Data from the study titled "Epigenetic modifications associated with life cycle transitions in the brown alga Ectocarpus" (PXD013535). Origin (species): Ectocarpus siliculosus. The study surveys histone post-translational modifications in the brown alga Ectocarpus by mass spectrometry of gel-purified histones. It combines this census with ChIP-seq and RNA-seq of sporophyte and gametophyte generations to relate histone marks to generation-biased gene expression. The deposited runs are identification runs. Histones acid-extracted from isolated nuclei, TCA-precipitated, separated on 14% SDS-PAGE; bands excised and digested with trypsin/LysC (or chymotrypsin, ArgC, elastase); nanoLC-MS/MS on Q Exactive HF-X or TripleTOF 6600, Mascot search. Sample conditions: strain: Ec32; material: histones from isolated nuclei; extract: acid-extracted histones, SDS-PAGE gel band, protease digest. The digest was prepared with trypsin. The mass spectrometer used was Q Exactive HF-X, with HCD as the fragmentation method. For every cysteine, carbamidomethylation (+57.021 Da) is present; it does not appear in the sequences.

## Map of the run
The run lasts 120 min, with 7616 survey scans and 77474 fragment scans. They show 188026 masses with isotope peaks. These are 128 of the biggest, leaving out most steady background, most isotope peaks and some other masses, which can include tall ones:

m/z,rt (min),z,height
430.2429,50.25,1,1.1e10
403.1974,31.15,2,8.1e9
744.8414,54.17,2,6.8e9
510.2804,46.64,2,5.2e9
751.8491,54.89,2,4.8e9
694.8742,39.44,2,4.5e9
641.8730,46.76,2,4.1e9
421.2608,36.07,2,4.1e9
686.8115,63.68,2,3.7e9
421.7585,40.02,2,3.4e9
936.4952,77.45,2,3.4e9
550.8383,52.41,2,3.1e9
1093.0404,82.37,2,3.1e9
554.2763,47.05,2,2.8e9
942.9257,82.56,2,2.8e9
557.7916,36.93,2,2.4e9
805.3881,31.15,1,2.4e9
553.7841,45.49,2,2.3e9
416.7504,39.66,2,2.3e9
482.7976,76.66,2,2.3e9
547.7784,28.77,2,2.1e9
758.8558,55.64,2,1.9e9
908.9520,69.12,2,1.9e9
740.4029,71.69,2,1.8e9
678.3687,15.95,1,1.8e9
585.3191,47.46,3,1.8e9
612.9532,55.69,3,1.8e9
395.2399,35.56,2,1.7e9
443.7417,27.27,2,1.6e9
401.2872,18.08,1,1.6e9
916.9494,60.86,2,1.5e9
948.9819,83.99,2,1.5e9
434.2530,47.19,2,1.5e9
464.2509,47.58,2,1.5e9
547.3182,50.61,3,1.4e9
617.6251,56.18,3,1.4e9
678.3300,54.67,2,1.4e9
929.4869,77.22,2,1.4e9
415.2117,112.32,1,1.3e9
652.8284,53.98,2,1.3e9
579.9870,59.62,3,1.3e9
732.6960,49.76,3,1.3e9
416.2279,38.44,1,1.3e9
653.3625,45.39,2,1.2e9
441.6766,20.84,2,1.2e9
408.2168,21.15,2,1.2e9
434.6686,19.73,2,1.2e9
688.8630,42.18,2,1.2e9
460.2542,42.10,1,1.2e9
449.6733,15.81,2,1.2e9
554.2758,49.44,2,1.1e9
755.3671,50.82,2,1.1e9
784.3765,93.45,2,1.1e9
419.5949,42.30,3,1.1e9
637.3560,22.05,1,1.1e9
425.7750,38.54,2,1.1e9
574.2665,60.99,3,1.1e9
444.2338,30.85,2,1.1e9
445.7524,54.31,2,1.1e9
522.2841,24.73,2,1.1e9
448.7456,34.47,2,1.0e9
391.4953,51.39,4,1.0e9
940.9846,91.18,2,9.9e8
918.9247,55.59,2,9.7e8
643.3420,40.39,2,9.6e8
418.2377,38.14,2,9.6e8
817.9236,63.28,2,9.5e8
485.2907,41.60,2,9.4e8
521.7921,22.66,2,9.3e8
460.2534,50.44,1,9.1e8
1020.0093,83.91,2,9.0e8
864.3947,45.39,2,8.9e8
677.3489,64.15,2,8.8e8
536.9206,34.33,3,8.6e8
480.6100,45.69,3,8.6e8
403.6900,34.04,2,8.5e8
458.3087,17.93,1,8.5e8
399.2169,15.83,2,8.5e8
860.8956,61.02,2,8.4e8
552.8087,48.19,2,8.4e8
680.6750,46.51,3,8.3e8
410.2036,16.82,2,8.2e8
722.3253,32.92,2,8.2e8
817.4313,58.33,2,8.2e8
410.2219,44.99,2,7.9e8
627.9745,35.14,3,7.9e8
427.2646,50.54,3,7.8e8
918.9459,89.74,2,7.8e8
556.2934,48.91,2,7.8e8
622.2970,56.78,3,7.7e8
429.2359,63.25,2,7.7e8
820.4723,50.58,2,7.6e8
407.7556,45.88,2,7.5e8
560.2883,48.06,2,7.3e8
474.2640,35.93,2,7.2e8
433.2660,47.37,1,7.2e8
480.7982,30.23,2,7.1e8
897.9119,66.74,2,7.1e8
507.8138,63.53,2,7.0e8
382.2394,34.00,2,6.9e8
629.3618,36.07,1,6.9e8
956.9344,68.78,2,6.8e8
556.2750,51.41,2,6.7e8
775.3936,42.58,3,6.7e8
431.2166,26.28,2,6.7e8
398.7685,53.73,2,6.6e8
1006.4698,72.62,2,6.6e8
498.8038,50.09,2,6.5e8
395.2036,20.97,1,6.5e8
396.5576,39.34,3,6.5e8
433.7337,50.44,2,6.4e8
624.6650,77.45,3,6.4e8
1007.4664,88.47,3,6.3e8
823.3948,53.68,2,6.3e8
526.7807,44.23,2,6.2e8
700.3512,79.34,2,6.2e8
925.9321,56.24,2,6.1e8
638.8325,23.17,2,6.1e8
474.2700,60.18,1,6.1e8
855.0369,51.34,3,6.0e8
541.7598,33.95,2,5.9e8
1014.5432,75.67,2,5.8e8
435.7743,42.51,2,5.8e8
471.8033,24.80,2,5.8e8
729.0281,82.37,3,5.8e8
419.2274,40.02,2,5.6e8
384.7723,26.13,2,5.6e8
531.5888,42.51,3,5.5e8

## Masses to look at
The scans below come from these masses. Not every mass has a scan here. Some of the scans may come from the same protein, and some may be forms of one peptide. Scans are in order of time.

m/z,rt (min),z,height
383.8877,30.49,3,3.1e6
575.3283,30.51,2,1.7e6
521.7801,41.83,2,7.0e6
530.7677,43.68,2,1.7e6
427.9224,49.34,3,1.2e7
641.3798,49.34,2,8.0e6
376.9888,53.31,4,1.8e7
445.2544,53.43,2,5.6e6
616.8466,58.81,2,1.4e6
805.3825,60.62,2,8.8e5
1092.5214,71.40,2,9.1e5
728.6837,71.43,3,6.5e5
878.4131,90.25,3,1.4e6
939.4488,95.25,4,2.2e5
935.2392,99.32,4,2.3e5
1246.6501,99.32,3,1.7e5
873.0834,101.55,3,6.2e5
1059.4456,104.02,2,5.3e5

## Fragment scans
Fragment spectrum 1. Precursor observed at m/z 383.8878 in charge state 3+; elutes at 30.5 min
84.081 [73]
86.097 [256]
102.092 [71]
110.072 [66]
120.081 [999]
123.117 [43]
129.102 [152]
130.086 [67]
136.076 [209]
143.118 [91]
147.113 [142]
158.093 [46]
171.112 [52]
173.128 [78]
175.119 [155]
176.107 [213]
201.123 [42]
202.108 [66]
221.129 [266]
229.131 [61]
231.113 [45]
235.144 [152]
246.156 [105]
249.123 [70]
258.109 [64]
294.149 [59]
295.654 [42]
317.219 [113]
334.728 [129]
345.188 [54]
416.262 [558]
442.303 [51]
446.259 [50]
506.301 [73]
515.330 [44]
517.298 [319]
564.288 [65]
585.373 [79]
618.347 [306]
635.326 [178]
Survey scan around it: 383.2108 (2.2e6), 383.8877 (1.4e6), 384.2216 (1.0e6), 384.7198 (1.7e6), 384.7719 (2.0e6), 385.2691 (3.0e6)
Call: GAIHANAVGLAR [highly likely]
Assignments:
* 175.119 = y_1
* 246.156 = y_2
* 416.262 = y_4
* 515.330 = y_5
* 564.288 = b_6
* 635.326 = b_7
* 158.093 = y_1-NH3
* 229.131 = y_2-NH3
* 86.097 = immonium L/I
* 110.072 = immonium H

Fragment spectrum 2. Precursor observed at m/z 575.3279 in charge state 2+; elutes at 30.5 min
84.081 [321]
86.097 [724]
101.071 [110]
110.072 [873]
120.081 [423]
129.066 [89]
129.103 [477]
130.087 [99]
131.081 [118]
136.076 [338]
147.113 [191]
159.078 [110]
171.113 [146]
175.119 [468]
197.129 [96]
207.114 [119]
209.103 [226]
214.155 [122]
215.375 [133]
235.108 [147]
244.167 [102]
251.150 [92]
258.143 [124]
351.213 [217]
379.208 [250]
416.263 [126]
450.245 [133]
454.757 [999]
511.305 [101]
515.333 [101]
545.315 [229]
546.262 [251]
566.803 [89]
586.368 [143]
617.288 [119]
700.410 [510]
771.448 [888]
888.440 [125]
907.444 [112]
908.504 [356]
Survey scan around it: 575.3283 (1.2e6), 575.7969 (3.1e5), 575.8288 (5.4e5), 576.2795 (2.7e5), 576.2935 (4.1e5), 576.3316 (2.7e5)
Same neutral mass as scan 1, at another charge and at about the same time. The peaks in common include that scan's y_1, y_4 and y_5.
Call: GAIHANAVGLAR [almost certain]
Assignments:
* 175.119 = y_1
* 416.263 = y_4
* 515.333 = y_5
* 586.368 = y_6
* 700.410 = y_7
* 771.448 = y_8
* 908.504 = y_9
* 454.757 = y_9²⁺
* 511.305 = y_10²⁺
* 129.066 = b_2
* 379.208 = b_4
* 450.245 = b_5
* 101.071 = a_2
* 214.155 = a_3
* 351.213 = a_4
* 171.113 = int AV
* 209.103 = int HA
* 251.150 = int IH
* 86.097 = immonium L/I
* 110.072 = immonium H

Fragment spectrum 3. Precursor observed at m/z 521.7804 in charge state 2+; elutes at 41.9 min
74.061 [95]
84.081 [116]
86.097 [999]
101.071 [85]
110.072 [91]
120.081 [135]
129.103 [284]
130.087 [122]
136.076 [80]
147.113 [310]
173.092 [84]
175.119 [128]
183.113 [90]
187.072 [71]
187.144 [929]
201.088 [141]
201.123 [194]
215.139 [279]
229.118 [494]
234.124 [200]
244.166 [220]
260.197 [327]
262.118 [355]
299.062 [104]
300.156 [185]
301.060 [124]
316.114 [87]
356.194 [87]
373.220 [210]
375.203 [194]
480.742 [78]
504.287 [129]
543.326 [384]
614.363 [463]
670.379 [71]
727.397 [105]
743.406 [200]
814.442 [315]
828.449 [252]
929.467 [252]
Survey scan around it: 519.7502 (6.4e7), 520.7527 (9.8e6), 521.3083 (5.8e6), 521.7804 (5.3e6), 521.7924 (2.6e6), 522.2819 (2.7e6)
Call: IDAEAGLPTR [almost certain]
Assignments:
* 175.119 = y_1
* 373.220 = y_3
* 543.326 = y_5
* 614.363 = y_6
* 743.406 = y_7
* 814.442 = y_8
* 929.467 = y_9
* 229.118 = b_2
* 300.156 = b_3
* 356.194 = y_3-NH3
* 201.123 = a_2
* 173.092 = int AE-CO
* 187.072 = int DA
* 201.088 = int AE
* 316.114 = int DAE
* 74.061 = immonium T
* 86.097 = immonium L/I

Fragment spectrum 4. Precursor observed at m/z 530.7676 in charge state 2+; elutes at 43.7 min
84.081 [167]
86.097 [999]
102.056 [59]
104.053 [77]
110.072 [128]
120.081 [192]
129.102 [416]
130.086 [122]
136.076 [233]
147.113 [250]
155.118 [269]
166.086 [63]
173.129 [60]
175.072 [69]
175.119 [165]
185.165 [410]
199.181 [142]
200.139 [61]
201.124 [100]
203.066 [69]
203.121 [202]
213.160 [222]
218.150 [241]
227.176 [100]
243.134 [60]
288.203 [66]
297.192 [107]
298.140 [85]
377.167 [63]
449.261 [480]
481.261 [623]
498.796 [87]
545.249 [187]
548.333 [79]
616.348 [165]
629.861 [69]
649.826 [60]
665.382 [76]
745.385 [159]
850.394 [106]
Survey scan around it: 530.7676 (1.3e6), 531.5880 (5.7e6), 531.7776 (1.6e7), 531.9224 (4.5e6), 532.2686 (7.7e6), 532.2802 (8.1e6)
Call: DSLEAQIER [about even]; SDLEAELQR [less likely]
Assignments under the best match:
* 175.119 = y_1
* 616.348 = y_5
* 745.385 = y_6
* 203.066 = b_2
* 298.140 = b_3-H2O
* 175.072 = a_2
* 86.097 = immonium L/I
* 102.056 = immonium E

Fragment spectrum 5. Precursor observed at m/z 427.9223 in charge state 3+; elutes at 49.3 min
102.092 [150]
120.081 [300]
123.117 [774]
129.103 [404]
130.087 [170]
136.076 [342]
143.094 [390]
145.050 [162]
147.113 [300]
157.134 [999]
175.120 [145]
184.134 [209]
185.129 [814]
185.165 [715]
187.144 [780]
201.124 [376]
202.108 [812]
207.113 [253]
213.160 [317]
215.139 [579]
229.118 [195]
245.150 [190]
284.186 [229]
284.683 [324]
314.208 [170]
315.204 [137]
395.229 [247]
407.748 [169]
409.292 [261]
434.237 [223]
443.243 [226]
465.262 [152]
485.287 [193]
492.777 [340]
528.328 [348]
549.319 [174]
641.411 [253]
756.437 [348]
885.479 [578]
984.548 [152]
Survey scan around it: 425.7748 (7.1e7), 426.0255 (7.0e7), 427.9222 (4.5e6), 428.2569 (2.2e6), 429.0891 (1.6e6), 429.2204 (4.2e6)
Call: LALVEDLGRPAK [almost certain]
Assignments:
* 147.113 = y_1
* 315.204 = y_3
* 528.328 = y_5
* 641.411 = y_6
* 756.437 = y_7
* 885.479 = y_8
* 443.243 = y_8²⁺
* 984.548 = y_9
* 492.777 = y_9²⁺
* 549.319 = y_10²⁺
* 185.129 = b_2
* 129.103 = y_1-H2O
* 130.087 = y_1-NH3
* 201.124 = y_2-NH3
* 434.237 = y_8-H2O²⁺
* 157.134 = a_2

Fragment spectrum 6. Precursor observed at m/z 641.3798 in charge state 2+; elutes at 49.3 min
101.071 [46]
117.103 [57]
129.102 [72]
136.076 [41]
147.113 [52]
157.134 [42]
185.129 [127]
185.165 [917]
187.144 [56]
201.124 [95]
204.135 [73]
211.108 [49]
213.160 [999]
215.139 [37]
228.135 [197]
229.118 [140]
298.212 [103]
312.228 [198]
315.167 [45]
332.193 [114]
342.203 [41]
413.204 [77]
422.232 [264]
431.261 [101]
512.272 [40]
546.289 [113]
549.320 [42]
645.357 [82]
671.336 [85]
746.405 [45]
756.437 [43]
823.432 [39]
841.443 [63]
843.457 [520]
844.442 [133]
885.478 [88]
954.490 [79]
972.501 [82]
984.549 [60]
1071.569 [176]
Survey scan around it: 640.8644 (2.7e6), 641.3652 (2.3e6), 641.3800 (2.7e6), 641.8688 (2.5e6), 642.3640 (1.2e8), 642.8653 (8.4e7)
Same neutral mass as scan 5, at another charge and at about the same time. Recurring here: that scan's b_2, y_1, y_7, y_8, y_9 and y_10²⁺.
Call: LALVEDLGRPAK [highly likely]
Assignments:
* 147.113 = y_1
* 756.437 = y_7
* 885.478 = y_8
* 984.549 = y_9
* 549.320 = y_10²⁺
* 185.129 = b_2
* 298.212 = b_3
* 129.102 = y_1-H2O
* 201.124 = y_2-NH3
* 157.134 = a_2
Likely also present: VIVQPTVDVQGK [z=2] - y_2 204.135, b_2 213.160, b_3 312.228, y_3 332.193, y_4 431.261, y_5 546.289, y_6 645.357, y_7 746.405, y_8 843.457

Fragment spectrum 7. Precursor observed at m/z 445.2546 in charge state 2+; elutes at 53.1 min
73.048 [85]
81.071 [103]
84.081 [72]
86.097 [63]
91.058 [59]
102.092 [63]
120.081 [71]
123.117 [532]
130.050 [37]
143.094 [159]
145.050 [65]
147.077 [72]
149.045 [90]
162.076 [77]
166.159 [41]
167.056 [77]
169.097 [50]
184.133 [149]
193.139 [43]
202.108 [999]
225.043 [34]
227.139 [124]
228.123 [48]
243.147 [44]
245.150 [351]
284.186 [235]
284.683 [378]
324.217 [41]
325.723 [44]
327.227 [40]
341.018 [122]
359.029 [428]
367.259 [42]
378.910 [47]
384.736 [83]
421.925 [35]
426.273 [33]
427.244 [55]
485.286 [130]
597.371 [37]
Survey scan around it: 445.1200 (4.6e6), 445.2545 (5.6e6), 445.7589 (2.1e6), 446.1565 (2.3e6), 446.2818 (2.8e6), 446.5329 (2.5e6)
Call: not identified

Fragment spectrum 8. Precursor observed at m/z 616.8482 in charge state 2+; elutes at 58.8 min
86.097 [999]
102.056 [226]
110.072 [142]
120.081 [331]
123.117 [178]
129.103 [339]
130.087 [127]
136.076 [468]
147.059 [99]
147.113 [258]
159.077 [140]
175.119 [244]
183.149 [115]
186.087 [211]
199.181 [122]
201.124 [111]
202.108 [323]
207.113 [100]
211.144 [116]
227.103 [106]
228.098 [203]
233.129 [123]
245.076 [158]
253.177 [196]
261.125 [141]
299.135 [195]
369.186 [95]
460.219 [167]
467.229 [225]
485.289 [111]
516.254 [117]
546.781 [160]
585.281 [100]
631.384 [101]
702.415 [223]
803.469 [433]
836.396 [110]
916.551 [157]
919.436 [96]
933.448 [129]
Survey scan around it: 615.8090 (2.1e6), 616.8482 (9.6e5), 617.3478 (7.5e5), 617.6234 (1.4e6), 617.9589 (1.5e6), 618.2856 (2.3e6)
Call: ASSALTAELTLR [almost certain]
Assignments:
* 175.119 = y_1
* 631.384 = y_5
* 702.415 = y_6
* 803.469 = y_7
* 916.551 = y_8
* 159.077 = b_2
* 485.289 = y_9-H2O²⁺
* 228.098 = b_3-H2O
* 299.135 = b_4-H2O
* 86.097 = immonium L/I
* 102.056 = immonium E

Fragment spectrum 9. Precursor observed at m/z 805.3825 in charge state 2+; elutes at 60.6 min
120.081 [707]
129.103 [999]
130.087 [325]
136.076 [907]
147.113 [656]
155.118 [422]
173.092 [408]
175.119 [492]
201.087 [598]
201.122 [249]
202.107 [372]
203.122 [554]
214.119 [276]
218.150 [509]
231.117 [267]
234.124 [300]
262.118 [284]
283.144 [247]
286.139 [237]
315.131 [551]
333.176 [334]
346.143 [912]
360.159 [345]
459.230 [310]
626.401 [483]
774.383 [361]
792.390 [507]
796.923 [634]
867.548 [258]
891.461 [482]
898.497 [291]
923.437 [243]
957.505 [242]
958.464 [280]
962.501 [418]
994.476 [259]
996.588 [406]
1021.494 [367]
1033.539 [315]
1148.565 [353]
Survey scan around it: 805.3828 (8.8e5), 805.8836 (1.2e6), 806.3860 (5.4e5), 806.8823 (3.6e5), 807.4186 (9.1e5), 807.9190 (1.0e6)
Call: AENFDAAVEM[Oxidation]AGGLAK [almost certain]
Assignments:
* 147.113 = y_1
* 218.150 = y_2
* 792.390 = y_8
* 891.461 = y_9
* 962.501 = y_10
* 1033.539 = y_11
* 1148.565 = y_12
* 201.087 = b_2
* 315.131 = b_3
* 129.103 = y_1-H2O
* 130.087 = y_1-NH3
* 201.122 = y_2-NH3
* 774.383 = y_8-H2O
* 898.497 = y_10-CH4SO
* 173.092 = a_2
* 120.081 = immonium F

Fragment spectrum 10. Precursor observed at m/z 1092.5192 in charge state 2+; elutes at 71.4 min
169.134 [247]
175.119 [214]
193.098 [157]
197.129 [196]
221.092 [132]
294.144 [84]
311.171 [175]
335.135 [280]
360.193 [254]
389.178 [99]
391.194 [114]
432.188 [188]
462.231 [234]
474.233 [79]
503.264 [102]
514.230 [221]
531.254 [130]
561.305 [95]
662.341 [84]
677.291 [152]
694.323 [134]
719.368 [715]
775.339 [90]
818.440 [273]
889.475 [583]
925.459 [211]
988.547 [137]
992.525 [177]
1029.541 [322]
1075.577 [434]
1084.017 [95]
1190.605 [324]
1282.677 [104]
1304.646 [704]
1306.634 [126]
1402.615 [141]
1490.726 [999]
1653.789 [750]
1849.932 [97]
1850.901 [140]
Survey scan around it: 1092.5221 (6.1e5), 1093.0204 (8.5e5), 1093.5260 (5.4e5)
Call: GYNPVYWNDSVAVGTVASER [almost certain]
Assignments:
* 175.119 = y_1
* 391.194 = y_3
* 462.231 = y_4
* 561.305 = y_5
* 719.368 = y_7
* 818.440 = y_8
* 889.475 = y_9
* 988.547 = y_10
* 1075.577 = y_11
* 1190.605 = y_12
* 1304.646 = y_13
* 1490.726 = y_14
* 1653.789 = y_15
* 925.459 = y_17²⁺
* 221.092 = b_2
* 335.135 = b_3
* 432.188 = b_4
* 531.254 = b_5
* 694.323 = b_6
* 514.230 = b_5-NH3
* 677.291 = b_6-NH3
* 193.098 = a_2
* 503.264 = a_5
* 1084.017 = p-NH3²⁺
* 169.134 = int PV-CO
* 197.129 = int PV
* 311.171 = int NPV
* 360.193 = int PVY
* 474.233 = int YNPV
* 775.339 = int PVYWND

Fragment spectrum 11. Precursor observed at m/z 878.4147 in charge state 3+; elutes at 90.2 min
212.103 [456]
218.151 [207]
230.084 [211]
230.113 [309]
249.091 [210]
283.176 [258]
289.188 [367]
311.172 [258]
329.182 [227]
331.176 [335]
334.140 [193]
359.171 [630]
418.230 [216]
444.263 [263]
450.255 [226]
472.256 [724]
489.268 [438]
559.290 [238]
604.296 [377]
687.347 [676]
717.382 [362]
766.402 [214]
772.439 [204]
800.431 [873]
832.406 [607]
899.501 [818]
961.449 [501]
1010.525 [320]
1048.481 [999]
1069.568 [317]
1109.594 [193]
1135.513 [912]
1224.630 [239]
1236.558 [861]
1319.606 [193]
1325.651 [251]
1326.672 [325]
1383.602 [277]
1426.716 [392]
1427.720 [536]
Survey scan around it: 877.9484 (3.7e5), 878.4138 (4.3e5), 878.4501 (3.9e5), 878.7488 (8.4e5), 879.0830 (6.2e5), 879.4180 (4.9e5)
Call: PGGFISQLVSTYM[Oxidation]TSSEDLDAEAAK [almost certain]
Assignments:
* 218.151 = y_2
* 289.188 = y_3
* 418.230 = y_4
* 489.268 = y_5
* 604.296 = y_6
* 717.382 = y_7
* 832.406 = y_8
* 961.449 = y_9
* 1048.481 = y_10
* 1135.513 = y_11
* 1236.558 = y_12
* 1383.602 = y_13
* 212.103 = b_3
* 359.171 = b_4
* 472.256 = b_5
* 559.290 = b_6
* 687.347 = b_7
* 800.431 = b_8
* 899.501 = b_9
* 1319.606 = y_13-CH4SO
* 1069.568 = b_11-H2O
* 331.176 = a_4
* 444.263 = a_5
* 772.439 = a_8
* 249.091 = int M[Oxidation]T
Likely also present: AGTVTTDVMLTLEEFK [z=2] - b_3 230.113, b_4 329.182, y_6 766.402, y_8 1010.525, y_9 1109.594, y_12 1426.716

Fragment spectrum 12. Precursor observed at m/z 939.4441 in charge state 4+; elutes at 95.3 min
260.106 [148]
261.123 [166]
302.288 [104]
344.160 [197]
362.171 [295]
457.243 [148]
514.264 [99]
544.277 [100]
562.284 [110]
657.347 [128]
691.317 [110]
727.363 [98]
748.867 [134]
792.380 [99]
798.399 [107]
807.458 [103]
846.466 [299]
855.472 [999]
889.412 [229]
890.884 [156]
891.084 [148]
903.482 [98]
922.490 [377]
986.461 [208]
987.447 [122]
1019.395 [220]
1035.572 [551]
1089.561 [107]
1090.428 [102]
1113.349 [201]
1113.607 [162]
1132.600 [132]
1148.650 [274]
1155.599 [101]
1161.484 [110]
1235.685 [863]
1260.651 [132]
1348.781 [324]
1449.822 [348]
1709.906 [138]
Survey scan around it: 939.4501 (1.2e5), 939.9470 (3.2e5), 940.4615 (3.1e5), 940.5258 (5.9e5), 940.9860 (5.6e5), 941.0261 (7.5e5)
Call: unassigned

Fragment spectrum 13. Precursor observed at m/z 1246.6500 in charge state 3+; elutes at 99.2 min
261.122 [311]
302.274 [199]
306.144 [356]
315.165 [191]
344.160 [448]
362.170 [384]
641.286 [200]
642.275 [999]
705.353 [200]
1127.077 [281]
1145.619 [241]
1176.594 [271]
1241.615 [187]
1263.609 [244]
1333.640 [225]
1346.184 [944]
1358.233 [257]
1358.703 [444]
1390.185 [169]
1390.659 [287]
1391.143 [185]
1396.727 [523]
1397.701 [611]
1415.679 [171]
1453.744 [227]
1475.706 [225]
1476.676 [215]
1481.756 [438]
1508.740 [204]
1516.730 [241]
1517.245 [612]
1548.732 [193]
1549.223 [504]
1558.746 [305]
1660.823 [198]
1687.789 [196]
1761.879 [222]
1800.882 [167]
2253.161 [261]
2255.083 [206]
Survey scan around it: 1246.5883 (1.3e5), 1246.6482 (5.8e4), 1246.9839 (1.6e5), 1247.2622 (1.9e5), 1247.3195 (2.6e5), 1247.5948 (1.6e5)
Call: YAALSQAAGLTPIVEPEILIEGTHSPELFAEVSER [highly likely]
Assignments:
* 1176.594 = y_10
* 1263.609 = y_11
* 1558.746 = y_14
* 1687.789 = y_15
* 1800.882 = y_16
* 2253.161 = y_20
* 1127.077 = y_20²⁺
* 1346.184 = y_24²⁺
* 1396.727 = y_25²⁺
* 1481.756 = y_27²⁺
* 306.144 = b_3
* 705.353 = b_7

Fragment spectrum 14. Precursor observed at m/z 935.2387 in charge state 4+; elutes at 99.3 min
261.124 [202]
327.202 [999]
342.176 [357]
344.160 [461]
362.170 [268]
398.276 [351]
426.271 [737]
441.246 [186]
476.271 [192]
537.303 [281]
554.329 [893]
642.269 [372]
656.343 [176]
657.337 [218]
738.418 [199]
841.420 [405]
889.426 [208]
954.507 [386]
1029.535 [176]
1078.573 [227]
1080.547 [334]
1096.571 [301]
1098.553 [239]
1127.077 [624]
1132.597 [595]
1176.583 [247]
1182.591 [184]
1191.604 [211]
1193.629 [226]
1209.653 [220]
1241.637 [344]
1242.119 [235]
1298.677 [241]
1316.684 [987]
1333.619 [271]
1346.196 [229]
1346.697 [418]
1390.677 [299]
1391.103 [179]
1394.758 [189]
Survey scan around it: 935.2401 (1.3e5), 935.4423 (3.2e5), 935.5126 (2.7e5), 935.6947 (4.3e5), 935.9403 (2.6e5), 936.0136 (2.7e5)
The same neutral mass as scan 13, at another charge and at about the same time. Recurring here: that scan's y_10, y_20²⁺ and y_24²⁺.
Call: YAALSQAAGLTPIVEPEILIEGTHSPELFAEVSER [about even]
Assignments:
* 1176.583 = y_10
* 1127.077 = y_20²⁺
* 1191.604 = y_21²⁺
* 1346.196 = y_24²⁺
* 1182.591 = y_21-H2O²⁺
* 1029.535 = b_11-H2O
* 1346.697 = y_24²⁺ M+1

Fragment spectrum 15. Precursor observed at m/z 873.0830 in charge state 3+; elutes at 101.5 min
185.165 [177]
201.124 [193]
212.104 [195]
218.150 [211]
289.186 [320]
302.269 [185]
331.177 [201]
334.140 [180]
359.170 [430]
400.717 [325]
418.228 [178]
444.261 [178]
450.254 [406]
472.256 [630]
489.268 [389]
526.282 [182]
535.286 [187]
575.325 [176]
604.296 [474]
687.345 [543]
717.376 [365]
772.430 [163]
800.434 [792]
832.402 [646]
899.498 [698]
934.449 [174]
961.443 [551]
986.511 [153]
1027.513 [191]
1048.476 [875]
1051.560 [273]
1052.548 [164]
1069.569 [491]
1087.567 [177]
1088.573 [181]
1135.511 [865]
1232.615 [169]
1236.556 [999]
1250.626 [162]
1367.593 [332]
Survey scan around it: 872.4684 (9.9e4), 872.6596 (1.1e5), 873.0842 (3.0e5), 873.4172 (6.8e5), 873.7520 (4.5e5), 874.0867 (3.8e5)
Against scan 11, the neutral mass is about 16.00 Da lighter. Recurring here: that scan's y_5, y_6, y_7, y_8, y_9, y_10, y_11 and y_12. Moved by the same mass: that scan's y_13 to 1367.593.
Call: PGGFISQLVSTYMTSSEDLDAEAAK [almost certain]
Assignments:
* 218.150 = y_2
* 289.186 = y_3
* 418.228 = y_4
* 489.268 = y_5
* 604.296 = y_6
* 717.376 = y_7
* 832.402 = y_8
* 961.443 = y_9
* 1048.476 = y_10
* 1135.511 = y_11
* 1236.556 = y_12
* 1367.593 = y_13
* 212.104 = b_3
* 359.170 = b_4
* 472.256 = b_5
* 687.345 = b_7
* 800.434 = b_8
* 899.498 = b_9
* 1087.567 = b_11
* 1250.626 = b_12
* 201.124 = y_2-NH3
* 1069.569 = b_11-H2O
* 1232.615 = b_12-H2O
* 331.177 = a_4
* 444.261 = a_5
* 772.430 = a_8
* 1088.573 = b_11 M+1

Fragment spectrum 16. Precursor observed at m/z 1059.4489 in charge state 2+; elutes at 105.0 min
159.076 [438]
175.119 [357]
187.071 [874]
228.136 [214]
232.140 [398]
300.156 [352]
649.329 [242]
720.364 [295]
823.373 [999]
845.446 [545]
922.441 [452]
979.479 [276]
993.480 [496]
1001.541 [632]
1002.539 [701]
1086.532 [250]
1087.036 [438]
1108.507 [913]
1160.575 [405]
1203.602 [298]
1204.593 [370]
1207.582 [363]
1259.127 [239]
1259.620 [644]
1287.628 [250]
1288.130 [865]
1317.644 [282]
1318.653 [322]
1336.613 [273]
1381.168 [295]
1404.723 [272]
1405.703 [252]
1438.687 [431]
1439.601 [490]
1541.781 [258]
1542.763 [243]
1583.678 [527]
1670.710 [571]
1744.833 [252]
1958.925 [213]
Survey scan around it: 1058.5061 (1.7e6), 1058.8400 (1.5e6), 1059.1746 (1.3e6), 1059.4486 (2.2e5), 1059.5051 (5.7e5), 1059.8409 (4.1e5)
Call: no peptide assigned

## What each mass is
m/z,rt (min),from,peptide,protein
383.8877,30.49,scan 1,GAIHANAVGLAR,FBA1
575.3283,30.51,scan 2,GAIHANAVGLAR,FBA1
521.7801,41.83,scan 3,IDAEAGLPTR,FBA1
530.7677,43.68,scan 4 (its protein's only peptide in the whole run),DSLEAQIER (only a guess),"HAMP domain-containing protein (D7FWV1), if the peptide is right (rests on one peptide)"
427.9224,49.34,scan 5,LALVEDLGRPAK,Uncharacterized protein (D8LIM4)
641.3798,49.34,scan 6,LALVEDLGRPAK,Uncharacterized protein (D8LIM4)
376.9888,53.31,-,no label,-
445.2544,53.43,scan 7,no label,-
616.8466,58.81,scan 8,ASSALTAELTLR,FBA1
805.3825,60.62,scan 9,AENFDAAVEM[Oxidation]AGGLAK,FBA1
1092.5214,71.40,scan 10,GYNPVYWNDSVAVGTVASER,Uncharacterized protein (D8LIM4)
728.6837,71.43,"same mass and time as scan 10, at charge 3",GYNPVYWNDSVAVGTVASER,Uncharacterized protein (D8LIM4)
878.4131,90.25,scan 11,PGGFISQLVSTYM[Oxidation]TSSEDLDAEAAK,Uncharacterized protein (D8LIM4)
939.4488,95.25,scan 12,no label,-
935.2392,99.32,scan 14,YAALSQAAGLTPIVEPEILIEGTHSPELFAEVSER (uncertain),"FBA1, if the peptide is right"
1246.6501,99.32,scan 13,YAALSQAAGLTPIVEPEILIEGTHSPELFAEVSER,FBA1
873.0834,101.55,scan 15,PGGFISQLVSTYMTSSEDLDAEAAK,Uncharacterized protein (D8LIM4)
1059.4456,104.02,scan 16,no label,-

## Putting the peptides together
- Scans 1, 2, 3, 8, 9 and 13: 5 peptides of fructose-bisphosphate aldolase (FBA1, D7G0N7). These scans cover residues 159-215, 252-263 and 332-347 of its 380 residues. Scan 14 may belong here too.
- Scans 5, 6, 10, 11 and 15: 3 peptides of Uncharacterized protein (Esi_0220_0016, D8LIM4). These scans cover residues 2-26, 36-47 and 64-83 of its 114 residues.